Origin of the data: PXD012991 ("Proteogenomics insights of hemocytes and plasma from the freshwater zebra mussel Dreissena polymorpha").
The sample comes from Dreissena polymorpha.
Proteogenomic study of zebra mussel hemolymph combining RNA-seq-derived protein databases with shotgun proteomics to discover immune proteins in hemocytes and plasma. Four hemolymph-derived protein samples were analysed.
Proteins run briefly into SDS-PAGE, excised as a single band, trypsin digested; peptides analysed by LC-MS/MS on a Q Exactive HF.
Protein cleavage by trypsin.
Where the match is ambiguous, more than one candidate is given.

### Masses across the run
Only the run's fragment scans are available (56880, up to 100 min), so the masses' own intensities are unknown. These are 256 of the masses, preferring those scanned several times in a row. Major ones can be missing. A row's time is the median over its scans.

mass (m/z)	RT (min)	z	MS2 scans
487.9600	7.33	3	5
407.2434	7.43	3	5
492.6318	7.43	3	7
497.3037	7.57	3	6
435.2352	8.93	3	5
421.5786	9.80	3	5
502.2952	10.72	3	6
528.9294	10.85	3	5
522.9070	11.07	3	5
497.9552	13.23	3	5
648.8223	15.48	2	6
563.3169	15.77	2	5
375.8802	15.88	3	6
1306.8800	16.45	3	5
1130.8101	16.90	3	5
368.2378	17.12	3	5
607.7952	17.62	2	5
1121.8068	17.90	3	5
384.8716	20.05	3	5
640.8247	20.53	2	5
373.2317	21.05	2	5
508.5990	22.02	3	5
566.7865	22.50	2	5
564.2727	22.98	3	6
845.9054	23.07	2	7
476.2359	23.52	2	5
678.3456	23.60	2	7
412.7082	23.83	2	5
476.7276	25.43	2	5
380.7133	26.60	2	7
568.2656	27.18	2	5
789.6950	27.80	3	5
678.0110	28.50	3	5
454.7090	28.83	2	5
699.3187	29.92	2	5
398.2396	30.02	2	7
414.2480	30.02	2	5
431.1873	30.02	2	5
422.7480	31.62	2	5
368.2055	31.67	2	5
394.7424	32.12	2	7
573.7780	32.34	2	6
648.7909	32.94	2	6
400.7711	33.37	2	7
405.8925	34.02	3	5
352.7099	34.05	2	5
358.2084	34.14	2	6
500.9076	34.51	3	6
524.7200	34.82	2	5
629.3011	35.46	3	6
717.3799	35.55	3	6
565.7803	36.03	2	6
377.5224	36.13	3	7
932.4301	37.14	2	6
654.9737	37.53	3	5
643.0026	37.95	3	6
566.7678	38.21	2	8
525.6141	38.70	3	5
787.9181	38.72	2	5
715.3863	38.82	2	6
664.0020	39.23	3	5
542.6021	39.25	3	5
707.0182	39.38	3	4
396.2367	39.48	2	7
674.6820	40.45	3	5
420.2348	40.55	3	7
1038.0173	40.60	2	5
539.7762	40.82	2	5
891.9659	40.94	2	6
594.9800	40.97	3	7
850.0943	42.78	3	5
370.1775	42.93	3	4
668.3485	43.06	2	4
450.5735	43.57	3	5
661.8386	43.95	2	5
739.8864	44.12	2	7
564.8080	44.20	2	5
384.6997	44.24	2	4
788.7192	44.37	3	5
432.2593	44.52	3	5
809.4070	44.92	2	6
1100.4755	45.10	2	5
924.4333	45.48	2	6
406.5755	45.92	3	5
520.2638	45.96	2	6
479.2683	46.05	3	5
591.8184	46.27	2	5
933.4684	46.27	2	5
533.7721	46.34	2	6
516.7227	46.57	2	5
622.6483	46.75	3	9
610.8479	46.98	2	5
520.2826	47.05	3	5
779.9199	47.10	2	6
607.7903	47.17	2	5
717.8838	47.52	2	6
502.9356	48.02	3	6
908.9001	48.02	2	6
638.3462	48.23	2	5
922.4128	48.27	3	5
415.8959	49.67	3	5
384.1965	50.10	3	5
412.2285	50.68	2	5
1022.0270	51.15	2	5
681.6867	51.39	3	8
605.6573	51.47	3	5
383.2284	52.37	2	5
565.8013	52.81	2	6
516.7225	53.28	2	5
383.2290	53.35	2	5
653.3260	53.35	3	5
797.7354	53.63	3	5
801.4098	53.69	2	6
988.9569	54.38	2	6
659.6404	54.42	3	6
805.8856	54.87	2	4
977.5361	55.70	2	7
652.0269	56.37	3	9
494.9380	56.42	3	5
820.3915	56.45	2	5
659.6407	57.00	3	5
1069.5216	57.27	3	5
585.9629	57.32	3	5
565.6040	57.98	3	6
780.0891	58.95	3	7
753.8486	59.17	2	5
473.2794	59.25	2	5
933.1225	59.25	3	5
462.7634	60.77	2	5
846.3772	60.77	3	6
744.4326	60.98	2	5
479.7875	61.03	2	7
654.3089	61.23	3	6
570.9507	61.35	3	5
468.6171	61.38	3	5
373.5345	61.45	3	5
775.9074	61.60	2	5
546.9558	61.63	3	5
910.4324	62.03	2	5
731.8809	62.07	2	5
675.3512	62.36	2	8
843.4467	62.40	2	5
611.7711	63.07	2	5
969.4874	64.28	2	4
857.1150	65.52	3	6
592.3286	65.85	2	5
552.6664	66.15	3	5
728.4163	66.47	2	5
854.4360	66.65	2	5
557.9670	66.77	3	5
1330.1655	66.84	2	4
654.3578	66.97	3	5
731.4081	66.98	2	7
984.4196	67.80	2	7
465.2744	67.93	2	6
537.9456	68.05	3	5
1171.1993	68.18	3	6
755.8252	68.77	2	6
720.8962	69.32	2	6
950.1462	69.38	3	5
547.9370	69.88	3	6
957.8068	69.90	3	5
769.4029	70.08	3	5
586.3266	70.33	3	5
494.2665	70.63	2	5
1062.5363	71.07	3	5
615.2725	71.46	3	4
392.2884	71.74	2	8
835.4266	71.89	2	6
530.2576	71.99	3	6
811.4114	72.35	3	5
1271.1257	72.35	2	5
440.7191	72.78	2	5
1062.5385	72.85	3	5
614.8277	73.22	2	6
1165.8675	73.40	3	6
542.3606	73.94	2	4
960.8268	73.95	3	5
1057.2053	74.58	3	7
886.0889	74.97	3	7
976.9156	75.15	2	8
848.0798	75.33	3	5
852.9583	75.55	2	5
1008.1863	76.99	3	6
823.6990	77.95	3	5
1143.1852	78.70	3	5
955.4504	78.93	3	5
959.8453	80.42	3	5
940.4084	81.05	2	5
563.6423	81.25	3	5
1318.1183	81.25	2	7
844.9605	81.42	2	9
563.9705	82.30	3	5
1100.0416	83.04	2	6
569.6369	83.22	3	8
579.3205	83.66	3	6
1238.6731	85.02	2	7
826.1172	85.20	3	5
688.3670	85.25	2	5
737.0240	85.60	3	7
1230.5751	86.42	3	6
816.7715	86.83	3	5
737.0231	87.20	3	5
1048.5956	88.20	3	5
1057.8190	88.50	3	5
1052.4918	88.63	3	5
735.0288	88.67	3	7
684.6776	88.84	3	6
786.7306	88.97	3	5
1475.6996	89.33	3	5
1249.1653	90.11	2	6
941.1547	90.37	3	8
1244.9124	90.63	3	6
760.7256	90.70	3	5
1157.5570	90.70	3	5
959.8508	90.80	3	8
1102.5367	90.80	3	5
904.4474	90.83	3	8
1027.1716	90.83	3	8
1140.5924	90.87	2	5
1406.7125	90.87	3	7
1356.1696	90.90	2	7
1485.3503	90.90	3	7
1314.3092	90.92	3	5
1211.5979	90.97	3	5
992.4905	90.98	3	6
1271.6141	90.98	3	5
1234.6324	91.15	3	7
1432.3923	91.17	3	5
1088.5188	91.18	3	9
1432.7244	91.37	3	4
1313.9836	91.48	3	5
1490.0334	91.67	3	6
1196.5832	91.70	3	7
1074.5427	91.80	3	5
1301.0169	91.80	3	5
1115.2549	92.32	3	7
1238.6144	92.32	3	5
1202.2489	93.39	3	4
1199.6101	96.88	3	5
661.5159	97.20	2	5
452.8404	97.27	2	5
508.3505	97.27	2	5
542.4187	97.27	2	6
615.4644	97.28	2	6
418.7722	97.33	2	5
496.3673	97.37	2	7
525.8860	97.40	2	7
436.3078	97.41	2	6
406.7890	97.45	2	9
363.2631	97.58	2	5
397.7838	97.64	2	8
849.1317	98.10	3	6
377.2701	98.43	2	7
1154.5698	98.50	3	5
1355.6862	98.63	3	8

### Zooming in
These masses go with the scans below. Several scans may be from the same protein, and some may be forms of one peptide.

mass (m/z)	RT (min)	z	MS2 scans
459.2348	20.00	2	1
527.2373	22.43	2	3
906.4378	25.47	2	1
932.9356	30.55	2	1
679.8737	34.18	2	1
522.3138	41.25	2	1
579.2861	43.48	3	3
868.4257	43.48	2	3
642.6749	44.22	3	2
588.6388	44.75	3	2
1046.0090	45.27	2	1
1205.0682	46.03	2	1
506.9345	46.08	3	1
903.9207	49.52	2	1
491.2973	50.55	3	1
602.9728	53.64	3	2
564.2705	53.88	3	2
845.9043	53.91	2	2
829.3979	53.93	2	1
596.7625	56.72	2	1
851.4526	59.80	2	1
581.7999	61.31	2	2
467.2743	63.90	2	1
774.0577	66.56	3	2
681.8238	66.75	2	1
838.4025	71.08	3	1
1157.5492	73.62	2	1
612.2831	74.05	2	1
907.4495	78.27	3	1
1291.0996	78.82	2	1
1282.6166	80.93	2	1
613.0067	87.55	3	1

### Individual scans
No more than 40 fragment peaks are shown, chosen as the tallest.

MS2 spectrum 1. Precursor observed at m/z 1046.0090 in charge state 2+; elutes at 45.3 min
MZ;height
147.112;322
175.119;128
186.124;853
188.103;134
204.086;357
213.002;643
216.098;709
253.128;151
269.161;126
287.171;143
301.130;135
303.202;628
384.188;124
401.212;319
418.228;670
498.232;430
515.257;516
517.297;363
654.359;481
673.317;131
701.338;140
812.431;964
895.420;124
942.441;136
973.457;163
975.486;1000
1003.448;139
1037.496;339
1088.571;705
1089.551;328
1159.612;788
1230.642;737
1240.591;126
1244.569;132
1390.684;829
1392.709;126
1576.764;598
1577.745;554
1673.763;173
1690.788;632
Ion assignments: y1 +K 147.112 | y3 +GV 303.202 | y4 +D 418.228 | y5 +V 517.297 | y6 +H 654.359 | y8 +GT 812.431 | y9 +Y 975.486 | y10 +L 1088.571 | y11 +A 1159.612 | y12 +A 1230.642 | y13 +C(cam) 1390.684 | y14 +W 1576.764 | y15 +N 1690.788 | b2 +NT 216.098 | b4 +GK 401.212 | b5 +N 515.257 | b6 +W 701.338 | b9 +C(cam)AA 1003.448 | b15 1673.763 | b4-NH3 384.188 | b5-NH3 498.232 | a2 188.103 | parent-NH3²⁺ 1037.496 | internal-GK 186.124 | internal-TGK-H2O 269.161 | internal-TGK 287.171 | internal-NW 301.130
Putative IDs:
  NTGKNWC(cam)AALYGTHVDGVK (confidence 0.99)
Protein: Uncharacterized protein (DPMN_101509, A0A9D4R964)

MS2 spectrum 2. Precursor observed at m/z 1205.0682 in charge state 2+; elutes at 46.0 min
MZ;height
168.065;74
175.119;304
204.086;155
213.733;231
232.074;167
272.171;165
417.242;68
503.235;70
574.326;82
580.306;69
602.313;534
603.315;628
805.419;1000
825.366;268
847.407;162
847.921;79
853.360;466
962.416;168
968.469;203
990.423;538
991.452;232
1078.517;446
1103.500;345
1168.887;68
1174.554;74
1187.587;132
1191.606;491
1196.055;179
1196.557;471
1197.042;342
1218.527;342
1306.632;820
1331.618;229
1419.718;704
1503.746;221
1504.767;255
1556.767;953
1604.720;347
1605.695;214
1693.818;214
Ion assignments: y1 +R 175.119 | y3 +LE 417.242 | y4 +Y 580.306 | y6 +PQ 805.419 | y9 +SGE 1078.517 | y10 +I 1191.606 | y11 +D 1306.632 | y12 +I 1419.718 | y13 +H 1556.767 | y14 +H 1693.818 | y14²⁺ 847.407 | y17²⁺ +NGA 968.469 | b2 +AC(cam) 232.074 | b8 853.360 | b9 +H 990.423 | b10 +I 1103.500 | b11 +D 1218.527 | b12 +I 1331.618 | b15 +SGE 1604.720 | y10-NH3 1174.554 | a8 825.366 | parent-H2O²⁺ 1196.055 | parent-NH3²⁺ 1196.557 | internal-HHID 503.235
Putative IDs:
  AC(cam)IENGAHHIDISGEPQYLER (confidence 0.99)
Protein: Saccharopine dehydrogenase NADP binding domain-containing protein (DPMN_088343, A0A9D4KTX7)

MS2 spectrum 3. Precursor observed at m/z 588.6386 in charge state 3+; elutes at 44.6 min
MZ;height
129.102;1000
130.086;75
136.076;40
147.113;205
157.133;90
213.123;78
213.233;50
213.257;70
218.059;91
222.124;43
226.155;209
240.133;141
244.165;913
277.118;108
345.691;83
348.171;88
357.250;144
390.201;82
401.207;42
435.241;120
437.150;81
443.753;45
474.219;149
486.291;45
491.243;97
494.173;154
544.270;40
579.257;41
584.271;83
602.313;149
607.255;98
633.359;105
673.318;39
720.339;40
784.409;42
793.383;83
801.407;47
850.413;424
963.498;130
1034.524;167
Ion assignments: y1 +K 147.113 | y2 +P 244.165 | y3 +L 357.250 | y4 +E 486.291 | y5 +F 633.359 | y6 +C(cam) 793.383 | y7 +G 850.413 | y8 +L 963.498 | y9 +A 1034.524 | b4 474.219 | b5 +K 602.313 | b7 +QA 801.407 | b7²⁺ 401.207 | y1-H2O 129.102 | y1-NH3 130.086 | y2-H2O 226.155 | b2-H2O 240.133 | internal-GC(cam) 218.059 | internal-FE 277.118 | internal-FEL 390.201 | internal-C(cam)FE 437.150 | internal-GC(cam)FE 494.173
Putative IDs:
  KETDKQALGC(cam)FELPK (confidence 0.99)
Protein: Uncharacterized protein (DPMN_101509, A0A9D4R964)

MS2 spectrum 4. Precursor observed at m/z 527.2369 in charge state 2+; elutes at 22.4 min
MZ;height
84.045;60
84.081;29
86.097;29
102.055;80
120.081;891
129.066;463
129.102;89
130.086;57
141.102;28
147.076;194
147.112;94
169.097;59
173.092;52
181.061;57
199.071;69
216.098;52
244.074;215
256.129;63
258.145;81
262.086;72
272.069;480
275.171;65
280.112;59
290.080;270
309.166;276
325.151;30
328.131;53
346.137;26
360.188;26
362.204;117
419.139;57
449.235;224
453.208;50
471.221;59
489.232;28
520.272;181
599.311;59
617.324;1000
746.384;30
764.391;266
Ion assignments: y1 +K 147.112 | y2 +Q 275.171 | y3 +S 362.204 | y4 +S 449.235 | y5 +A 520.272 | y6 +P 617.324 | y6²⁺ 309.166 | y7 +F 764.391 | b2 +EC(cam) 290.080 | y1-H2O 129.102 | y1-NH3 130.086 | y2-NH3 258.145 | y6-H2O 599.311 | y7-H2O 746.384 | b2-H2O 272.069 | b3-H2O 419.139 | a1 102.055 | a2 262.086 | internal-PA-CO 141.102 | internal-PA 169.097 | internal-SQ 216.098 | internal-PAS 256.129 | internal-PASSQ 471.221 | imm. E-H2O 84.045 | imm. K-NH3 84.081 | imm. F 120.081
Putative IDs:
  EC(cam)FPASSQK (confidence 0.99)
Protein: Uncharacterized protein (DPMN_101509, A0A9D4R964)

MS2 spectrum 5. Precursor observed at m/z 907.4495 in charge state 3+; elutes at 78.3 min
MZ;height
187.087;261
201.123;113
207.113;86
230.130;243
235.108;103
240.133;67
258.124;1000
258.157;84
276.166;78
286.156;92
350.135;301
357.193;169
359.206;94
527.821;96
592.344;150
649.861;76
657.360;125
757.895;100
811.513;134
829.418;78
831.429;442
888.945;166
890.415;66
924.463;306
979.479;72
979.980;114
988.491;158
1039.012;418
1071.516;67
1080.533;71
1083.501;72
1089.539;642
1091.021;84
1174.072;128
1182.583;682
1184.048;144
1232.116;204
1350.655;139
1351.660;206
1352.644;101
Ion assignments: y7 811.513 | y9²⁺ +SR 527.821 | y10²⁺ +E 592.344 | y11²⁺ +D 649.861 | y13²⁺ +SE 757.895 | y14²⁺ +F 831.429 | y15²⁺ +D 888.945 | y16²⁺ +A 924.463 | y17²⁺ +Q 988.491 | y18²⁺ +T 1039.012 | y19²⁺ +T 1089.539 | y20²⁺ +W 1182.583 | y21²⁺ +V 1232.116 | b2 +AW 258.124 | b3 +V 357.193 | y17-H2O²⁺ 979.479 | y17-NH3²⁺ 979.980 | y19-H2O²⁺ 1080.533 | y20-NH3²⁺ 1174.072 | a2 230.130 | internal-FS-CO 207.113 | internal-FS 235.108 | internal-WV 286.156 | internal-DFS 350.135
Putative IDs:
  AWVWTTQADFSEDESRPELLAIR (confidence 0.99)
Protein: Ran-specific GTPase-activating protein (DPMN_018252, A0A9D4NID5)

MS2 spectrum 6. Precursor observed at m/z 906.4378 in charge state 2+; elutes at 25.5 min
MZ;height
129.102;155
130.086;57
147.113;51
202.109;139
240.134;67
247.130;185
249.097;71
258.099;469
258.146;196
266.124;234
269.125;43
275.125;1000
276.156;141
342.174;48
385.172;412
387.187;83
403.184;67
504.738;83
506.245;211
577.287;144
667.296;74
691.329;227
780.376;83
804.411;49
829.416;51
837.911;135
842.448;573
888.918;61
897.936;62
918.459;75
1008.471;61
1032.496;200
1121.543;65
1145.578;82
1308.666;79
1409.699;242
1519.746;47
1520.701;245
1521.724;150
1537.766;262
Ion assignments: y1 +K 147.113 | y2 +E 276.156 | y4 +TE 506.245 | y5 +A 577.287 | y6 +N 691.329 | y7 +L 804.411 | y8 +N 918.459 | y9 +N 1032.496 | y10 +I 1145.578 | y11 +Y 1308.666 | y12 +T 1409.699 | y13 +Q 1537.766 | y14²⁺ +H 837.911 | b2 +HH 275.125 | b3 +Q 403.184 | b5 +TY 667.296 | b6 +I 780.376 | b8 +NN 1008.471 | b8²⁺ 504.738 | b9 +L 1121.543 | y1-H2O 129.102 | y1-NH3 130.086 | y2-H2O 258.146 | y3-H2O 387.187 | y13-H2O 1519.746 | y13-NH3 1520.701 | b3-H2O 385.172 | a2 247.130 | parent-NH3²⁺ 897.936 | internal-HQ 266.124
Putative IDs:
  HHQTYINNLNATEEK (confidence 0.99)
Protein: Superoxide dismutase (DPMN_013072, A0A9D4N6P8)

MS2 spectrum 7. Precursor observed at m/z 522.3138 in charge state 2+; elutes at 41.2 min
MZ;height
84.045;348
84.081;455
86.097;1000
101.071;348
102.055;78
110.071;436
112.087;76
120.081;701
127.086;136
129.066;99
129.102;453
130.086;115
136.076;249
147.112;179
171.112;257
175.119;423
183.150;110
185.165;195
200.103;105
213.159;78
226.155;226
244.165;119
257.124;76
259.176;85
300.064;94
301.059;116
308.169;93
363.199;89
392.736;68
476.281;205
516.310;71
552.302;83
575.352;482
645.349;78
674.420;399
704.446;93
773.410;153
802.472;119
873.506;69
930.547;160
Ion assignments: y1 +R 175.119 | y3 +TS 363.199 | y4 +I 476.281 | y5 +V 575.352 | y6 +V 674.420 | y7 +Q 802.472 | y8 +A 873.506 | y9 +G 930.547 | b2 +LG 171.112 | y7-H2O²⁺ 392.736 | internal-GAQ 257.124 | imm. Q-NH3 84.045 | imm. L/I 86.097 | imm. Q 101.071 | imm. R-NH3 112.087
Putative IDs:
  LGAQVVITSR (confidence 0.99)
Protein: 2,4-dienoyl-CoA reductase, mitochondrial (DPMN_170479, A0A9D4DZC3)

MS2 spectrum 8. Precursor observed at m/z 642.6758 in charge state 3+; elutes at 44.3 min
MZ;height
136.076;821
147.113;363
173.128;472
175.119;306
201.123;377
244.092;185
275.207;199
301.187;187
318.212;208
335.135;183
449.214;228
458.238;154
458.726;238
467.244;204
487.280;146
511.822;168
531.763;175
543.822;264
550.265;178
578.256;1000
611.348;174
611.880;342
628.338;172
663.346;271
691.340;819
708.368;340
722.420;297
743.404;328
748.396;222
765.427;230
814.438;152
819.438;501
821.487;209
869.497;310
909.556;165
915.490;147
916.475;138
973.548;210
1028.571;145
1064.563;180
Ion assignments: nothing assigned
Putative IDs: no confident match

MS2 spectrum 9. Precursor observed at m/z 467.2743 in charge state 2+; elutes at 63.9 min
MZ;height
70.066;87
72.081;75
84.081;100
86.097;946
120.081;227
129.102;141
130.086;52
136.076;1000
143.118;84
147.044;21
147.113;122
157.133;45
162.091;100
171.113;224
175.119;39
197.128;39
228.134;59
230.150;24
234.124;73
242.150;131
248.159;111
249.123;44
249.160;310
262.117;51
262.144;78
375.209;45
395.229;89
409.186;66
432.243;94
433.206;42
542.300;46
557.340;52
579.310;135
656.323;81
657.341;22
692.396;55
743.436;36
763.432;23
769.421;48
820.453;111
Ion assignments: y1 +K 147.113 | y4 +GID 432.243 | y5 +F 579.310 | y6 +L 692.396 | y7 +A 763.432 | y8 +G 820.453 | b2 +LG 171.113 | b3 +A 242.150 | y1-H2O 129.102 | y1-NH3 130.086 | b8-H2O 769.421 | a2 143.118 | internal-FGID 433.206 | imm. K-NH3 84.081 | imm. L/I 86.097 | imm. F 120.081
Putative IDs:
  LGALFGIDK (confidence 0.99)
Protein: peptidylprolyl isomerase (DPMN_150611, A0A9D4FI06)

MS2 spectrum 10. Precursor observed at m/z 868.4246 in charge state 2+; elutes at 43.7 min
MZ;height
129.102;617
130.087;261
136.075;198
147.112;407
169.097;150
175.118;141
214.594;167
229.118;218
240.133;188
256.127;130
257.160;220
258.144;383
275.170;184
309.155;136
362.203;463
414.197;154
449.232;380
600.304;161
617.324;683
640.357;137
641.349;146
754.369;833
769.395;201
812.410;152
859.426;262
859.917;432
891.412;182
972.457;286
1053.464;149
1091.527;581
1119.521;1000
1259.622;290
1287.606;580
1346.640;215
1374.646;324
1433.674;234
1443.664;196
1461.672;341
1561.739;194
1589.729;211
Relative to scan 4, this peptide measures about 682.38 Da heavier. Recurring here: scan 4's y1, y2, y3, y4 and y6. Moved by the same mass: scan 4's b2 to 972.457 (b8 here).
Ion assignments: y1 +K 147.112 | y2 +Q 275.170 | y3 +S 362.203 | y4 +S 449.232 | y6 +PA 617.324 | y9 +EC(cam)F 1053.464 | y13²⁺ 754.369 | b2 +LD 229.118 | b4 +AN 414.197 | b8 972.457 | b9 +F 1119.521 | b11 +PA 1287.606 | b12 +S 1374.646 | b13 +S 1461.672 | b14 +Q 1589.729 | y1-H2O 129.102 | y1-NH3 130.087 | y2-H2O 257.160 | y2-NH3 258.144 | y6-NH3 600.304 | b13-H2O 1443.664 | a9 1091.527 | a11 1259.622 | a12 1346.640 | a13 1433.674 | a14 1561.739 | parent-H2O²⁺ 859.426 | parent-NH3²⁺ 859.917 | internal-PA 169.097 | internal-PAS 256.127
Putative IDs:
  LDANIREC(cam)FPASSQK (confidence 0.99)
Protein: Uncharacterized protein (DPMN_101509, A0A9D4R964)

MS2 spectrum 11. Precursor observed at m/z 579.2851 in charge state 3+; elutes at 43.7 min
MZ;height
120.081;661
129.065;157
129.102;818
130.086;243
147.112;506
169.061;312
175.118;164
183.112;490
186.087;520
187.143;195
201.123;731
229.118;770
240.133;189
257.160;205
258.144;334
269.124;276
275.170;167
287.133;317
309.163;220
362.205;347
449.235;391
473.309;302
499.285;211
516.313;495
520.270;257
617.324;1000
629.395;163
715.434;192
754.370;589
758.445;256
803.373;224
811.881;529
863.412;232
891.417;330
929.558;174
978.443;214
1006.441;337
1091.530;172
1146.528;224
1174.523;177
The same neutral mass as scan 10, in a different charge state and at about the same time. The peaks in common include scan 10's b2, y1, y2, y3, y4, y6 and y13²⁺.
Ion assignments: y1 +K 147.112 | y2 +Q 275.170 | y3 +S 362.205 | y4 +S 449.235 | y5 +A 520.270 | y6 +P 617.324 | y6²⁺ 309.163 | y13²⁺ 754.370 | y14²⁺ +D 811.881 | b2 +LD 229.118 | y1-H2O 129.102 | y1-NH3 130.086 | y2-H2O 257.160 | y2-NH3 258.144 | y14-NH3²⁺ 803.373 | a2 201.123 | internal-AN 186.087 | imm. F 120.081
Putative IDs:
  LDANIREC(cam)FPASSQK (confidence 0.99)
Protein: Uncharacterized protein (DPMN_101509, A0A9D4R964)

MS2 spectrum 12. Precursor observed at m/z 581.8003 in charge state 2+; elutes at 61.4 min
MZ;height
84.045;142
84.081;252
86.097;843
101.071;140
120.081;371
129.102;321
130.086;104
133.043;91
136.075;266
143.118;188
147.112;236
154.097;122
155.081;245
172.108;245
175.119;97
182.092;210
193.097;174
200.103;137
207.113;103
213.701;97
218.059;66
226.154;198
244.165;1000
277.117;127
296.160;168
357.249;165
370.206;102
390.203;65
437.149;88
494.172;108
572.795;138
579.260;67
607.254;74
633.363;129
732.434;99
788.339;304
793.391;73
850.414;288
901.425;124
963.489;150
Compared with scan 3, this peptide measures about 601.31 Da lighter. Shared peaks include scan 3's y1, y2, y3, y5, y6, y7 and y8. Moved by the same mass: scan 3's b7 to 200.103 (b2 here).
Ion assignments: y1 +K 147.112 | y2 +P 244.165 | y3 +L 357.249 | y5 +FE 633.363 | y6 +C(cam) 793.391 | y7 +G 850.414 | y8 +L 963.489 | b2 +QA 200.103 | b4 +LG 370.206 | y1-H2O 129.102 | y1-NH3 130.086 | y2-H2O 226.154 | b2-H2O 182.092 | b3-NH3 296.160 | b7-H2O 788.339 | b8-H2O 901.425 | a1 101.071 | a2 172.108 | parent-H2O²⁺ 572.795 | internal-GC(cam) 218.059 | internal-FE 277.117 | internal-FEL 390.203 | internal-C(cam)FE 437.149 | internal-GC(cam)FE 494.172 | imm. E-H2O 84.045 | imm. K-NH3 84.081 | imm. L/I 86.097 | imm. F 120.081 | imm. C(cam) 133.043
Putative IDs:
  QALGC(cam)FELPK (confidence 0.99)
Protein: Uncharacterized protein (DPMN_101509, A0A9D4R964)

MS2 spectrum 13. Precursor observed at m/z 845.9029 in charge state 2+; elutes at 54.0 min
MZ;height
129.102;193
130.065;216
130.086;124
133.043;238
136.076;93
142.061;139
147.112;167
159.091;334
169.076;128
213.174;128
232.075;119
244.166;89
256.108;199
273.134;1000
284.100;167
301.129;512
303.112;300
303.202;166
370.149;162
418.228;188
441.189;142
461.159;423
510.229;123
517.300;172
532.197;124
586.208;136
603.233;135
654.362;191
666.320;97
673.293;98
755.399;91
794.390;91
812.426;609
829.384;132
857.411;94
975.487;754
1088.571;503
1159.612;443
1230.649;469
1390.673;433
Compared with scan 1, this peptide measures about 400.21 Da lighter. The peaks in common include scan 1's y5, y6, y8, y9, y10, y11, y12 and y13. Shifted by that mass: scan 1's b6 to 301.129 (b2 here), b9 to 603.233 (b5 here).
Ion assignments: y1 +K 147.112 | y3 +GV 303.202 | y4 +D 418.228 | y5 +V 517.300 | y6 +H 654.362 | y7 +T 755.399 | y8 +G 812.426 | y9 +Y 975.487 | y10 +L 1088.571 | y11 +A 1159.612 | y12 +A 1230.649 | y13 +C(cam) 1390.673 | b2 +NW 301.129 | b3 +C(cam) 461.159 | b4 +A 532.197 | b5 +A 603.233 | y1-H2O 129.102 | y1-NH3 130.086 | b2-NH3 284.100 | b5-NH3 586.208 | a2 273.134 | internal-C(cam)A 232.075 | internal-C(cam)AA 303.112 | imm. C(cam) 133.043 | imm. Y 136.076 | imm. W 159.091
Putative IDs:
  NWC(cam)AALYGTHVDGVK (confidence 0.99)
Protein: Uncharacterized protein (DPMN_101509, A0A9D4R964)

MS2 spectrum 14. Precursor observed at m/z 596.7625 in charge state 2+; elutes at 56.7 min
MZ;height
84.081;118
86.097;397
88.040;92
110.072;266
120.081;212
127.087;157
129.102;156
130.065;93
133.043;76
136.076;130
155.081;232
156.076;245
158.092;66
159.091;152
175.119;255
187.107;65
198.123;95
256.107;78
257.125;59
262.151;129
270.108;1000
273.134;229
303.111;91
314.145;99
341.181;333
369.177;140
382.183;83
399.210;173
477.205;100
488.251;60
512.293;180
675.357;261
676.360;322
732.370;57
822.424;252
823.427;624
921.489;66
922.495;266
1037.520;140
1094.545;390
Relative to scan 13, this peptide measures about 498.28 Da lighter. Moved by the same mass: scan 13's y6 to 156.076 (y1 here), y7 to 257.125 (y2 here), y8 to 314.145 (y3 here), y9 to 477.205 (y4 here), y12 to 732.370 (y7 here).
Ion assignments: y1 +H 156.076 | y2 +T 257.125 | y3 +G 314.145 | y4 +Y 477.205 | y7 +AAL 732.370 | a2 273.134 | internal-C(cam)AA 303.111 | imm. L/I 86.097 | imm. H 110.072 | imm. C(cam) 133.043 | imm. Y 136.076 | imm. W 159.091
Putative IDs:
  NWC(cam)AALYGTH (confidence 0.80)
Protein: Uncharacterized protein (DPMN_101509, A0A9D4R964), if the peptide is right

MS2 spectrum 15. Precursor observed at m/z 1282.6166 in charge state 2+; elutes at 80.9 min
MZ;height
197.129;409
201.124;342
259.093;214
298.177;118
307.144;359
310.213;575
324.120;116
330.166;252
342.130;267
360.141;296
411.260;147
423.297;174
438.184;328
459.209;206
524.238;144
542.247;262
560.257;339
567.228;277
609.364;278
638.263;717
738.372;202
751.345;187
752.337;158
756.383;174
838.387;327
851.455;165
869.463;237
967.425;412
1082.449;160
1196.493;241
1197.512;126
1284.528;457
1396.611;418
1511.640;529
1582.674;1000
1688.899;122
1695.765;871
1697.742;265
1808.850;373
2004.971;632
Ion assignments: y2 +C(cam)K 307.144 | y3 +M 438.184 | y4 +E 567.228 | y5 +A 638.263 | y6 +I 751.345 | y7 +S 838.387 | y8 +E 967.425 | y9 +D 1082.449 | y10 +N 1196.493 | y12 +IS 1396.611 | y13 +D 1511.640 | y14 +A 1582.674 | y15 +I 1695.765 | y16 +I 1808.850 | y18 +PV 2004.971 | b2 +SL 201.124 | b3 +E 330.166 | b4 +E 459.209 | b5 +T 560.257 | b7 +PV 756.383 | b8 +I 869.463 | b5-H2O 542.247 | b7-H2O 738.372 | b8-H2O 851.455 | internal-PV 197.129 | internal-EE 259.093 | internal-TPV 298.177 | internal-PVI 310.213 | internal-EET-H2O 342.130 | internal-EET 360.141 | internal-TPVI 411.260 | internal-PVII 423.297 | internal-PVIIAD 609.364
Putative IDs:
  SLEETPVIIADISNDESIAEMC(cam)K (confidence 0.90)
Protein: Saccharopine dehydrogenase NADP binding domain-containing protein (DPMN_088343, A0A9D4KTX7)

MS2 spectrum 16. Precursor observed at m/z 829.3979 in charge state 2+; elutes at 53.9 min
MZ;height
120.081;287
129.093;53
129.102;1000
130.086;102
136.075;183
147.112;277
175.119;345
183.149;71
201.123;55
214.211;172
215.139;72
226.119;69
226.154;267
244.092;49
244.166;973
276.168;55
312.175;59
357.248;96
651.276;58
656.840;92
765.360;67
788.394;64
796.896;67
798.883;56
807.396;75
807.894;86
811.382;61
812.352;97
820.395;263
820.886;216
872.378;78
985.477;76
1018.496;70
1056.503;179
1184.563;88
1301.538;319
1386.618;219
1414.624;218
Compared with scan 3, this peptide measures about 106.11 Da lighter. The peaks in common include that scan's y1, y2 and y3.
Ion assignments: y1 +K 147.112 | y2 +P 244.166 | y3 +L 357.248 | y7 872.378 | y8 +L 985.477 | y9 +A 1056.503 | y10 +Q 1184.563 | y11²⁺ +K 656.840 | b11 1301.538 | b11²⁺ 651.276 | b12 +L 1414.624 | y1-H2O 129.102 | y1-NH3 130.086 | y2-H2O 226.154 | parent-H2O²⁺ 820.395 | parent-NH3²⁺ 820.886 | imm. F 120.081
Putative IDs:
  ETDKQALGC(cam)FELPK with a sodium ion in place of a proton (+21.982 Da); the site is not settled (confidence 0.90)
Protein: Uncharacterized protein (DPMN_101509, A0A9D4R964)

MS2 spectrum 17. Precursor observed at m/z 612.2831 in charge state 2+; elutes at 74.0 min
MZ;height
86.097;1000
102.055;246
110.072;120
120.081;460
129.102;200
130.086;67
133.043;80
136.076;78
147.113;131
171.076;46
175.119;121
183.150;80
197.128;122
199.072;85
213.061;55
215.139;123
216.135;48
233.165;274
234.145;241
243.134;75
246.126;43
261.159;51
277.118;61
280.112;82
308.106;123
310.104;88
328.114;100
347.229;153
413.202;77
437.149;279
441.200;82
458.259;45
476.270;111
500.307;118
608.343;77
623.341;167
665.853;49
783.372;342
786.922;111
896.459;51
Ion assignments: y1 +K 147.113 | y2 +S 234.145 | y3 +L 347.229 | y4 +E 476.270 | y5 +F 623.341 | y6 +C(cam) 783.372 | y7 +I 896.459 | b2 +(pyro)-QS 199.072 | b3 +E 328.114 | b4 +I 441.200 | y1-H2O 129.102 | y1-NH3 130.086 | y2-H2O 216.135 | y4-H2O 458.259 | b3-H2O 310.104 | a2 171.076 | a4 413.202 | internal-EI-CO 215.139 | internal-EI 243.134 | internal-FE 277.118 | internal-C(cam)F-CO 280.112 | internal-C(cam)F 308.106 | internal-C(cam)FE 437.149 | imm. L/I 86.097 | imm. E 102.055 | imm. F 120.081 | imm. C(cam) 133.043
Putative IDs:
  (pyro)-QSEIC(cam)FELSK (confidence 0.99)
Protein: Uncharacterized protein (DPMN_101509, A0A9D4R964)

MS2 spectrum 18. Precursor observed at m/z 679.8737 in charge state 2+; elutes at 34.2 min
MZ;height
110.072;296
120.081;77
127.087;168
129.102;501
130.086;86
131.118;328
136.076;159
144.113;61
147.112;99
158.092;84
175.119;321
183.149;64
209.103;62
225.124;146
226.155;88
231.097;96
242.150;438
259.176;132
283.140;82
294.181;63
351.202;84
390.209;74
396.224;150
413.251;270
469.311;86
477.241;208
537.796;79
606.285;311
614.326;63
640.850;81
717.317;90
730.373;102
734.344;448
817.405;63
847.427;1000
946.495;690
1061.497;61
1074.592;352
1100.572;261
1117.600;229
Ion assignments: y1 +R 175.119 | y3 +SQ 390.209 | y4 +S 477.241 | y5 +E 606.285 | y6 +Q 734.344 | y7 +L 847.427 | y8 +V 946.495 | y9 +K(carb) 1117.600 | b2 +LQ 242.150 | b3 +K(carb) 413.251 | y1-NH3 158.092 | y6-NH3 717.317 | y9-NH3 1100.572 | y10-H2O²⁺ 614.326 | b2-NH3 225.124 | b3-NH3 396.224
Putative IDs:
  LQK(carb)VLQESSQR (confidence 0.90)
Protein: Saccharopine dehydrogenase NADP binding domain-containing protein (DPMN_088343, A0A9D4KTX7)

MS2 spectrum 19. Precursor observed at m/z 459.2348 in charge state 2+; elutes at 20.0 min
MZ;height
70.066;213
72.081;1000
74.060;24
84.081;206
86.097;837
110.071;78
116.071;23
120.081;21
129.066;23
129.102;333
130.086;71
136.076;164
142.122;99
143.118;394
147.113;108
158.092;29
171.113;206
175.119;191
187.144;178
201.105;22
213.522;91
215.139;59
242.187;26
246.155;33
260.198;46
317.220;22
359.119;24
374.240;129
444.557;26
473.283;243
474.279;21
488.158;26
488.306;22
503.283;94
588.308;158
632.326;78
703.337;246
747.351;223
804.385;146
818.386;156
Ion assignments: y1 +K 147.113 | y2 +L 260.198 | y3 +G 317.220 | y4 +G 374.240 | y5 +E 503.283 | y6 +E 632.326 | y7 +D 747.351 | y8 +A 818.386 | b2 +VA 171.113 | y1-H2O 129.102 | y1-NH3 130.086 | y2-H2O 242.187 | a2 143.118 | imm. V 72.081 | imm. K-NH3 84.081 | imm. L/I 86.097
Putative IDs:
  VADEEGGLK (confidence 0.99)
Protein: Saccharopine dehydrogenase NADP binding domain-containing protein (DPMN_088343, A0A9D4KTX7)

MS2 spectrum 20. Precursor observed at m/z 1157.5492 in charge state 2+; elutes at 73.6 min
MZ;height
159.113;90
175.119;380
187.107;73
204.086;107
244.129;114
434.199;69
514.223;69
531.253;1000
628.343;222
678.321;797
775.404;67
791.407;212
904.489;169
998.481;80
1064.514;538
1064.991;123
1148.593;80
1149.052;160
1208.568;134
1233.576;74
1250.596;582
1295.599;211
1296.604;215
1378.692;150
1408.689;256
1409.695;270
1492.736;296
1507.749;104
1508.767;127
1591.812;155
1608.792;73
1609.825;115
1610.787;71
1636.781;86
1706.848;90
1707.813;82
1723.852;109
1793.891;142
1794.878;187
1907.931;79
Ion assignments: y1 +R 175.119 | y4 +GSD 434.199 | y5 +P 531.253 | y6 +F 678.321 | y7 +I 791.407 | y8 +L 904.489 | y11 +KWC(cam) 1378.692 | y12 +N 1492.736 | y13 +V 1591.812 | y14 +D 1706.848 | y16 +NS 1907.931 | b2 +SV 187.107 | b3 +G 244.129 | b10 1064.514 | b11 +W 1250.596 | b14 +C(cam)LI 1636.781 | y5-NH3 514.223 | a2 159.113 | a14 1608.792 | parent-NH3²⁺ 1149.052
Putative IDs:
  SVGYNSDVNKWC(cam)LIFPGSDR (confidence 0.99)
Protein: Saccharopine dehydrogenase NADP binding domain-containing protein (DPMN_088343, A0A9D4KTX7)
Probably co-isolated: KDLYANTVLSGGSTMFPGIADR (2+, m/z 1157.08): y6 628.343 | y12 1208.568 | y13 1295.599 | y14 1408.689 | y15 1507.749 | y18 1793.891

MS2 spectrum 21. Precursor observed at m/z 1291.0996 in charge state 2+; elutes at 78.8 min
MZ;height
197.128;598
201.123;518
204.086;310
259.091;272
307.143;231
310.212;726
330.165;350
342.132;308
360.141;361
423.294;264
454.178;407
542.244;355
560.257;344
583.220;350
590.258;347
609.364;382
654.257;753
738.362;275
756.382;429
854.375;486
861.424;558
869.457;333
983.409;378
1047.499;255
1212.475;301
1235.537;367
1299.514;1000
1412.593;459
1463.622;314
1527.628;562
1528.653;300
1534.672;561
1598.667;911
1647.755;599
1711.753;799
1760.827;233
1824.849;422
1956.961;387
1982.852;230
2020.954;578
Ion assignments: y2 +C(cam)K 307.143 | y3 +M(ox) 454.178 | y4 +E 583.220 | y5 +A 654.257 | y7 +SI 854.375 | y8 +E 983.409 | y10 +ND 1212.475 | y11 +S 1299.514 | y12 +I 1412.593 | y13 +D 1527.628 | y14 +A 1598.667 | y15 +I 1711.753 | y16 +I 1824.849 | y18 +PV 2020.954 | b2 +SL 201.123 | b3 +E 330.165 | b5 +ET 560.257 | b7 +PV 756.382 | b8 +I 869.457 | y5-CH4SO 590.258 | y13-CH4SO 1463.622 | y14-CH4SO 1534.672 | y15-CH4SO 1647.755 | y16-CH4SO 1760.827 | y18-CH4SO 1956.961 | b5-H2O 542.244 | b7-H2O 738.362 | internal-PV 197.128 | internal-EE 259.091 | internal-PVI 310.212 | internal-EET-H2O 342.132 | internal-EET 360.141 | internal-PVII 423.294 | internal-PVIIAD 609.364
Putative IDs:
  SLEETPVIIADISNDESIAEM(ox)C(cam)K isolated at M+1 (confidence 0.90)
Protein: Saccharopine dehydrogenase NADP binding domain-containing protein (DPMN_088343, A0A9D4KTX7)

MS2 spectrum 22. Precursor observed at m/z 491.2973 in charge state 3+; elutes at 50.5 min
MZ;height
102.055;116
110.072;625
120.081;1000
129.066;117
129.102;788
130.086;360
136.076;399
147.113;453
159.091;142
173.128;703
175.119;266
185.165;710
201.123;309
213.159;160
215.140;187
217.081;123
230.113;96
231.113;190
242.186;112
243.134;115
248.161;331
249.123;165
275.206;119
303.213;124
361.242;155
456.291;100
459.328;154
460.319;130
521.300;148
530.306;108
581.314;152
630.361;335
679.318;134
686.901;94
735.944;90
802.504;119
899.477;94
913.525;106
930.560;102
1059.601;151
Ion assignments: y1 +K 147.113 | y2 +T 248.161 | y3 +L 361.242 | y4 +V 460.319 | y7 +DKV 802.504 | y8 +Q 930.560 | y9 +E 1059.601 | y9²⁺ 530.306 | y11²⁺ +SL 630.361 | y12²⁺ +L 686.901 | b2 +VL 213.159 | y1-H2O 129.102 | y1-NH3 130.086 | y8-NH3 913.525 | y9-H2O²⁺ 521.300 | a2 185.165 | imm. E 102.055
Putative IDs:
  VLSLEQDKVVLTK (confidence 0.99)
Protein: peptidylprolyl isomerase (DPMN_150611, A0A9D4FI06)

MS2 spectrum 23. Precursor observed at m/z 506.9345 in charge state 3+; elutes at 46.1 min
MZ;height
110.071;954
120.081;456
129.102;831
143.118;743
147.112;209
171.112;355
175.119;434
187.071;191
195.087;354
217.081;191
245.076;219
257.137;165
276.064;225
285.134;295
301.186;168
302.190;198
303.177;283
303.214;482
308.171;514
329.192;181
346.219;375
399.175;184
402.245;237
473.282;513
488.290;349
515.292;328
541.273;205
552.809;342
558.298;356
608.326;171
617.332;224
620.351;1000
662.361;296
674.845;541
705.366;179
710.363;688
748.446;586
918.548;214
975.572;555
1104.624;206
Compared with scan 19, this peptide measures about 601.33 Da heavier. Recurring here: that scan's b2. Shifted by that mass: that scan's y1 to 748.446 (y7 here), y3 to 918.548 (y9 here), y4 to 975.572 (y10 here), y5 to 1104.624 (y11 here).
Ion assignments: y1 +R 175.119 | y3 +AG 303.177 | y4 +V 402.245 | y5 +A 473.282 | y6 +F 620.351 | y7 +K 748.446 | y9 +GL 918.548 | y10 +G 975.572 | y10²⁺ 488.290 | y11 +E 1104.624 | y11²⁺ 552.809 | y12²⁺ +E 617.332 | y13²⁺ +D 674.845 | y14²⁺ +A 710.363 | b2 +VA 171.112 | y12-H2O²⁺ 608.326 | a2 143.118 | internal-AD 187.071 | internal-DE-CO 217.081 | internal-DE 245.076 | imm. F 120.081
Putative IDs:
  VADEEGGLKFAVAGR (confidence 0.99)
Protein: Saccharopine dehydrogenase NADP binding domain-containing protein (DPMN_088343, A0A9D4KTX7)

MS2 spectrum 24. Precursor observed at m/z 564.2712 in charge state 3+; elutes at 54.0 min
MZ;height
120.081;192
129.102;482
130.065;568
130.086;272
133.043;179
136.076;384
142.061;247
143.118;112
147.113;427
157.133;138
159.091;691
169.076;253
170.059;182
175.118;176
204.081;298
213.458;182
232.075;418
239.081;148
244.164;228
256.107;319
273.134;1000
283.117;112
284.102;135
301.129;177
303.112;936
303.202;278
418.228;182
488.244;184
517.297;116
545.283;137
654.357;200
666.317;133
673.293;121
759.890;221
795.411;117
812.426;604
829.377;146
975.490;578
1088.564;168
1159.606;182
Same neutral mass as scan 13, in a different charge state and at about the same time. Recurring here: that scan's y3, y4, y5, y6, y8, y9, y10 and y11.
Ion assignments: y1 +K 147.113 | y3 +GV 303.202 | y4 +D 418.228 | y5 +V 517.297 | y6 +H 654.357 | y8 +GT 812.426 | y9 +Y 975.490 | y9²⁺ 488.244 | y10 +L 1088.564 | y11 +A 1159.606 | b2 +NW 301.129 | y1-H2O 129.102 | y1-NH3 130.086 | y8-NH3 795.411 | b2-H2O 283.117 | b2-NH3 284.102 | a2 273.134 | internal-C(cam)A-CO 204.081 | internal-C(cam)A 232.075 | internal-C(cam)AA 303.112 | imm. C(cam) 133.043 | imm. Y 136.076 | imm. W 159.091
Putative IDs:
  NWC(cam)AALYGTHVDGVK (confidence 0.99)
Protein: Uncharacterized protein (DPMN_101509, A0A9D4R964)

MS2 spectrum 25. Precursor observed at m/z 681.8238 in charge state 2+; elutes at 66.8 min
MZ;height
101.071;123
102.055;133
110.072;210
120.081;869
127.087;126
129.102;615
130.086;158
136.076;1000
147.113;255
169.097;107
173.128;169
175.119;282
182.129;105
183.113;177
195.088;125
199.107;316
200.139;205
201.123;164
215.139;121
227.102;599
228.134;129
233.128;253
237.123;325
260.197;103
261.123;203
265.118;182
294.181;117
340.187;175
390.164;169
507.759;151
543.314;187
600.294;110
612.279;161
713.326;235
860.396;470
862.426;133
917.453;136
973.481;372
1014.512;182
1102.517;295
Ion assignments: y1 +K 147.113 | y2 +F 294.181 | y5 +C(cam)GT 612.279 | y6 +T 713.326 | y7 +F 860.396 | y8 +I 973.481 | y9 +E 1102.517 | y10²⁺ +P 600.294 | b2 +YP 261.123 | b3 +E 390.164 | y1-H2O 129.102 | y1-NH3 130.086 | a2 233.128 | internal-PE-CO 199.107 | internal-PE 227.102 | internal-PEI 340.187 | imm. E 102.055 | imm. F 120.081 | imm. Y 136.076
Putative IDs:
  YPEIFTC(cam)GTFK (confidence 0.99)
Protein: Saccharopine dehydrogenase NADP binding domain-containing protein (DPMN_088343, A0A9D4KTX7)

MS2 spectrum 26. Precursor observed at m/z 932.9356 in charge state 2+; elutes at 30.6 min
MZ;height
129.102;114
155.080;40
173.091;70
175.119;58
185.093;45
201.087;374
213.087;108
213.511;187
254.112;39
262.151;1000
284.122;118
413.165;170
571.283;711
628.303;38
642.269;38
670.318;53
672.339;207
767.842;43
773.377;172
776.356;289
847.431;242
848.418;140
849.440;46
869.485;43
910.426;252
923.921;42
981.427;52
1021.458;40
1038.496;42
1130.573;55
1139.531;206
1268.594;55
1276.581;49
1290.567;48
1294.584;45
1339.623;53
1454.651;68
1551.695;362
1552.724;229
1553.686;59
Ion assignments: y1 +R 175.119 | y2 +S 262.151 | y5 +PPD 571.283 | y6 +T 672.339 | y7 +T 773.377 | y9 +QH 1038.496 | y10 +T 1139.531 | y11 +E 1268.594 | y12 +A 1339.623 | y12²⁺ 670.318 | y13 +D 1454.651 | y14 +P 1551.695 | y14²⁺ 776.356 | b2 +EA 201.087 | b12 1294.584 | y9-NH3 1021.458 | y14-NH3²⁺ 767.842 | b12-H2O 1276.581 | a2 173.091 | parent-H2O²⁺ 923.921 | internal-PD-CO 185.093 | internal-PD 213.087 | internal-PDA 284.122 | internal-PDAE 413.165 | internal-PDAETQ 642.269
Putative IDs:
  EALPDAETQHTTPPDSR (confidence 0.99)
Protein: Saccharopine dehydrogenase NADP binding domain-containing protein (DPMN_088343, A0A9D4KTX7)

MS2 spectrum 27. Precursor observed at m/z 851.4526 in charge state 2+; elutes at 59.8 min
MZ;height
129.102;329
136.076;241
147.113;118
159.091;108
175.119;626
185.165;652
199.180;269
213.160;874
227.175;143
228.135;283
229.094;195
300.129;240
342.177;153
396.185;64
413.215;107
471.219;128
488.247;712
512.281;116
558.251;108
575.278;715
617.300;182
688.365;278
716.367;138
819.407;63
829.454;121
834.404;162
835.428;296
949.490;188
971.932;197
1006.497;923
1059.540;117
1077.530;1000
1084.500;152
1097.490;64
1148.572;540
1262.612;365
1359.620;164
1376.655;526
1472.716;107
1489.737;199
Ion assignments: y1 +R 175.119 | y4 +PSE 488.247 | y5 +S 575.278 | y6 +I 688.365 | y7 +F 835.428 | y9 +GN 1006.497 | y10 +A 1077.530 | y11 +A 1148.572 | y12 +N 1262.612 | y13 +N 1376.655 | y14 +I 1489.737 | b2 +IV 213.160 | y4-NH3 471.219 | y5-NH3 558.251 | y13-NH3 1359.620 | y14-NH3 1472.716 | a2 185.165 | internal-IN 228.135 | internal-NN 229.094 | internal-NNA 300.129 | internal-INN 342.177 | internal-INNA 413.215
Putative IDs:
  IVINNAAGNFISPSER (confidence 0.99)
Protein: 2,4-dienoyl-CoA reductase, mitochondrial (DPMN_170479, A0A9D4DZC3)

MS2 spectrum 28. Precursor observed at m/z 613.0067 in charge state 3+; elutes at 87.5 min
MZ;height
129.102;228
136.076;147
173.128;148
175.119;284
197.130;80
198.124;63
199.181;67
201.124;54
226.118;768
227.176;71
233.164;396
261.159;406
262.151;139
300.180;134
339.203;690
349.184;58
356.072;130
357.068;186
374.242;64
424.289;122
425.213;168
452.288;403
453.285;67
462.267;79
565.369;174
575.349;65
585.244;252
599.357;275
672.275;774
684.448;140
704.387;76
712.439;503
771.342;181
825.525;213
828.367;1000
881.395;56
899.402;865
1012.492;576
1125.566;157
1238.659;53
Ion assignments: y1 +R 175.119 | y2 +S 262.151 | y3 +Y 425.213 | y4 +C(cam) 585.244 | y5 +S 672.275 | y6 +V 771.342 | y7 +G 828.367 | y8 +A 899.402 | y9 +I 1012.492 | y10 +I 1125.566 | y11 +I 1238.659 | b2 +LF 261.159 | b3 +L 374.242 | b5 +PQ 599.357 | b6 +I 712.439 | b7 +I 825.525 | y8-H2O 881.395 | b4-H2O 453.285 | a2 233.164 | a6 684.448 | internal-PQ-CO 198.124 | internal-II-CO 199.181 | internal-PQ 226.118 | internal-II 227.176 | internal-LPQ 339.203 | internal-LPQI 452.288 | internal-PQIII 565.369 | imm. Y 136.076
Putative IDs:
  LFLPQIIIAGVSC(cam)YSR (confidence 0.99)
Protein: Serine hydroxymethyltransferase (DPMN_026357, A0A9D4RE75)

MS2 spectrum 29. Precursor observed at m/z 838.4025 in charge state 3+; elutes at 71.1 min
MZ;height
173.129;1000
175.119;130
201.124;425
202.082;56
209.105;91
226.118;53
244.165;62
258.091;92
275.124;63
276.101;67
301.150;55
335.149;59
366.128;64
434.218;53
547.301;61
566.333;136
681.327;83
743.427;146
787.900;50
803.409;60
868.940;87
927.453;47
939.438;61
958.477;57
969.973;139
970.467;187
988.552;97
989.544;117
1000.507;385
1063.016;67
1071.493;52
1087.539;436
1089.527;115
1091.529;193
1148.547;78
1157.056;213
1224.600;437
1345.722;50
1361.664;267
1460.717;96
Ion assignments: y1 +R 175.119 | y2 +C(cam) 335.149 | y3 +V 434.218 | y4 +L 547.301 | y6 +PV 743.427 | y8 +PC(cam) 1000.507 | y9 +S 1087.539 | y10 +H 1224.600 | y11 +H 1361.664 | y11²⁺ 681.327 | y12 +V 1460.717 | y14²⁺ +YI 868.940 | y16²⁺ +SD 969.973 | y18²⁺ +SV 1063.016 | y19²⁺ +G 1091.529 | y20²⁺ +M 1157.056 | b2 +TV 201.124 | y20-NH3²⁺ 1148.547 | a2 173.129 | internal-PC(cam) 258.091 | internal-HH 275.124 | internal-MGS 276.101 | internal-SDY 366.128 | y16²⁺ isotope 970.467
Putative IDs:
  TVMGSVSDYIVHHSPC(cam)PVLVC(cam)R (confidence 0.90)
Protein: UspA domain-containing protein (DPMN_122414, A0A9D4GNI9)

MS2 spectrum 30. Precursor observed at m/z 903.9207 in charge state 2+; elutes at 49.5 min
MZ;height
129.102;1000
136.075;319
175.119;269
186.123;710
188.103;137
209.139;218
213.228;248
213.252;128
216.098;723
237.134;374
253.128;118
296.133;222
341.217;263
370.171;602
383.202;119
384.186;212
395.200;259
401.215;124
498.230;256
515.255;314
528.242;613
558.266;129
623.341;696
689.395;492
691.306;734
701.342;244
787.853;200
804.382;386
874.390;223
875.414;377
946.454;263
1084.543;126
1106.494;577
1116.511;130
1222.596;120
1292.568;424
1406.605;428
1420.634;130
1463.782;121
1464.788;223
Compared with scan 1, the neutral mass is about 284.18 Da lighter. Shared peaks include that scan's b2, b4, b5 and b6. Moved by the same mass: scan 1's y8 to 528.242 (y5 here), y9 to 691.306 (y6 here), y10 to 804.382 (y7 here), y12 to 946.454 (y9 here), y13 to 1106.494 (y10 here).
Ion assignments: y3 +HVD 370.171 | y5 +GT 528.242 | y6 +Y 691.306 | y7 +L 804.382 | y8 +A 875.414 | y9 +A 946.454 | y10 +C(cam) 1106.494 | y11 +W 1292.568 | y12 +N 1406.605 | b2 +NT 216.098 | b4 +GK 401.215 | b5 +N 515.255 | b6 +W 701.342 | b10 1116.511 | b14²⁺ 787.853 | b4-H2O 383.202 | b4-NH3 384.186 | b5-NH3 498.230 | b13-NH3 1420.634 | a2 188.103 | internal-GK 186.123 | internal-HV-CO 209.139 | internal-HV 237.134 | internal-GTH 296.133 | internal-GTHV 395.200 | imm. Y 136.075
Putative IDs:
  NTGKNWC(cam)AALYGTHVD (confidence 0.99)
Protein: Uncharacterized protein (DPMN_101509, A0A9D4R964)

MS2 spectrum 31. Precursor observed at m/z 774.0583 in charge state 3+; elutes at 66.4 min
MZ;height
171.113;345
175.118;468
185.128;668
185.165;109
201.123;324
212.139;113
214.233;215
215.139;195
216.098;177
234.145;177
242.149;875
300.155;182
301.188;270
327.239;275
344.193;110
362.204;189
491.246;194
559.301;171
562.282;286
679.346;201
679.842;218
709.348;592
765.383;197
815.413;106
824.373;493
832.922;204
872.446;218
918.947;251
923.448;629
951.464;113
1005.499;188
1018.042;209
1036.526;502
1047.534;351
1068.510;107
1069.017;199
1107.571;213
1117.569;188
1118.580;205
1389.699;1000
Ion assignments: y2 +SK 234.145 | y3 +Q 362.204 | y4 +E 491.246 | y5 +A 562.282 | y6 +F 709.348 | y7 +D 824.373 | y8 +V 923.448 | y9 +I 1036.526 | y10 +A 1107.571 | y13 +PGQ 1389.699 | y15²⁺ +M(ox)K 832.922 | y17²⁺ +GD 918.947 | y20²⁺ +GLE 1068.510 | b2 +AI 185.128 | b3 +G 242.149 | y3-H2O 344.193 | internal-IG 171.113 | internal-QS 216.098 | internal-GLE 300.155 | y20²⁺ isotope 1069.017
Putative IDs:
  AIGLEGDM(ox)KPGQAIVDFAEQSK (confidence 0.99)
Protein: UspA domain-containing protein (DPMN_122414, A0A9D4GNI9)

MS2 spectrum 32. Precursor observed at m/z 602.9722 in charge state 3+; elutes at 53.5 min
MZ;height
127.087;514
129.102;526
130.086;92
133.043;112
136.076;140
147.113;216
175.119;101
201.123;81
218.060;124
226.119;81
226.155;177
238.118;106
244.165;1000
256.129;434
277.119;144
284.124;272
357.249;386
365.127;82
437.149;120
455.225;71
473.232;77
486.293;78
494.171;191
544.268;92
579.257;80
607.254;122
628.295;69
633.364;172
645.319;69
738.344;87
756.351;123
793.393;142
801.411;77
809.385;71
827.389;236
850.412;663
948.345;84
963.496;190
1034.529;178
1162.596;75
Ion assignments: y1 +K 147.113 | y2 +P 244.165 | y3 +L 357.249 | y4 +E 486.293 | y5 +F 633.364 | y6 +C(cam) 793.393 | y7 +G 850.412 | y8 +L 963.496 | y9 +A 1034.529 | y10 +Q 1162.596 | b5 645.319 | y1-H2O 129.102 | y1-NH3 130.086 | y2-H2O 226.155 | b2-NH3 284.124 | b5-NH3 628.295 | b6-NH3 756.351 | b7-NH3 827.389 | internal-GC(cam) 218.060 | internal-FE 277.119 | internal-GC(cam)F 365.127 | internal-C(cam)FE 437.149 | internal-TDKQ 473.232 | internal-GC(cam)FE 494.171 | imm. C(cam) 133.043
Putative IDs:
  (carb)-KETDKQALGC(cam)FELPK (confidence 0.40)
  KETDK(carb)QALGC(cam)FELPK (confidence 0.25)
  K(carb)ETDKQALGC(cam)FELPK (confidence 0.20)
Protein: Uncharacterized protein (DPMN_101509, A0A9D4R964)

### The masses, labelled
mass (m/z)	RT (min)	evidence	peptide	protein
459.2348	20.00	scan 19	VADEEGGLK	Saccharopine dehydrogenase NADP binding domain-containing protein (A0A9D4KTX7)
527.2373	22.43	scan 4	EC(cam)FPASSQK	Uncharacterized protein (A0A9D4R964)
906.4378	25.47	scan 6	HHQTYINNLNATEEK	Superoxide dismutase (A0A9D4N6P8)
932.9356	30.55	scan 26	EALPDAETQHTTPPDSR	Saccharopine dehydrogenase NADP binding domain-containing protein (A0A9D4KTX7)
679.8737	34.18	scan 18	LQK(carb)VLQESSQR	Saccharopine dehydrogenase NADP binding domain-containing protein (A0A9D4KTX7)
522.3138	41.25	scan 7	LGAQVVITSR	2,4-dienoyl-CoA reductase, mitochondrial (A0A9D4DZC3)
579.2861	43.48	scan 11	LDANIREC(cam)FPASSQK	Uncharacterized protein (A0A9D4R964)
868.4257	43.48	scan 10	LDANIREC(cam)FPASSQK	Uncharacterized protein (A0A9D4R964)
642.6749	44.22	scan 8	unknown	-
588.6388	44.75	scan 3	KETDKQALGC(cam)FELPK	Uncharacterized protein (A0A9D4R964)
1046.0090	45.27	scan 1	NTGKNWC(cam)AALYGTHVDGVK	Uncharacterized protein (A0A9D4R964)
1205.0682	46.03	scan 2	AC(cam)IENGAHHIDISGEPQYLER	Saccharopine dehydrogenase NADP binding domain-containing protein (A0A9D4KTX7)
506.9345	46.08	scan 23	VADEEGGLKFAVAGR	Saccharopine dehydrogenase NADP binding domain-containing protein (A0A9D4KTX7)
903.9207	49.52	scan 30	NTGKNWC(cam)AALYGTHVD	Uncharacterized protein (A0A9D4R964)
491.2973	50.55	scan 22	VLSLEQDKVVLTK	peptidylprolyl isomerase (A0A9D4FI06)
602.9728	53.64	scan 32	(carb)-KETDKQALGC(cam)FELPK (site uncertain)	Uncharacterized protein (A0A9D4R964)
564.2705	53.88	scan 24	NWC(cam)AALYGTHVDGVK	Uncharacterized protein (A0A9D4R964)
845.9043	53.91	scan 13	NWC(cam)AALYGTHVDGVK	Uncharacterized protein (A0A9D4R964)
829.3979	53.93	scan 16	ETDKQALGC(cam)FELPK + a sodium ion in place of a proton (+21.982 Da) (site open)	Uncharacterized protein (A0A9D4R964)
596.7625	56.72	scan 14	NWC(cam)AALYGTH (uncertain)	Uncharacterized protein (A0A9D4R964), if the peptide is right
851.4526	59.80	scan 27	IVINNAAGNFISPSER	2,4-dienoyl-CoA reductase, mitochondrial (A0A9D4DZC3)
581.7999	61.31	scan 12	QALGC(cam)FELPK	Uncharacterized protein (A0A9D4R964)
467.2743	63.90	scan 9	LGALFGIDK	peptidylprolyl isomerase (A0A9D4FI06)
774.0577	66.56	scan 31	AIGLEGDM(ox)KPGQAIVDFAEQSK	UspA domain-containing protein (A0A9D4GNI9)
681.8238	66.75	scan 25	YPEIFTC(cam)GTFK	Saccharopine dehydrogenase NADP binding domain-containing protein (A0A9D4KTX7)
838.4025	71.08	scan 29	TVMGSVSDYIVHHSPC(cam)PVLVC(cam)R	UspA domain-containing protein (A0A9D4GNI9)
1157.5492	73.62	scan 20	SVGYNSDVNKWC(cam)LIFPGSDR	Saccharopine dehydrogenase NADP binding domain-containing protein (A0A9D4KTX7)
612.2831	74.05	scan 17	(pyro)-QSEIC(cam)FELSK	Uncharacterized protein (A0A9D4R964)
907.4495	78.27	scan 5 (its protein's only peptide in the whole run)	AWVWTTQADFSEDESRPELLAIR	Ran-specific GTPase-activating protein (A0A9D4NID5) (rests on one peptide)
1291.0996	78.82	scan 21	SLEETPVIIADISNDESIAEM(ox)C(cam)K isolated at M+1	Saccharopine dehydrogenase NADP binding domain-containing protein (A0A9D4KTX7)
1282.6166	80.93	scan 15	SLEETPVIIADISNDESIAEMC(cam)K	Saccharopine dehydrogenase NADP binding domain-containing protein (A0A9D4KTX7)
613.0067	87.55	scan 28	LFLPQIIIAGVSC(cam)YSR	Serine hydroxymethyltransferase (A0A9D4RE75)

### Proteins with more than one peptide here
- Scans 1, 3, 4, 10, 11, 12, 13, 16, 17, 24, 30 and 32: 9 peptides of Uncharacterized protein (DPMN_101509, A0A9D4R964). These scans cover residues 86-144 of its 144 residues. Scan 14 may belong here too.
- Scans 2, 15, 18, 19, 20, 21, 23, 25 and 26: 8 peptides of Saccharopine dehydrogenase NADP binding domain-containing protein (DPMN_088343, A0A9D4KTX7). These scans cover residues 28-42, 47-57, 61-83, 105-125, 226-245, 304-314 and 339-355 of its 426 residues.
- Scans 7 and 27: 2 peptides of 2,4-dienoyl-CoA reductase, mitochondrial (DPMN_170479, A0A9D4DZC3). These scans cover residues 32-41 and 90-105 of its 285 residues.
- Scans 9 and 22: 2 peptides of peptidylprolyl isomerase (DPMN_150611, A0A9D4FI06). These scans cover residues 20-28 and 612-624 of its 948 residues.
- Scans 29 and 31: 2 peptides of UspA domain-containing protein (DPMN_122414, A0A9D4GNI9). These scans cover residues 89-110 and 127-148 of its 156 residues.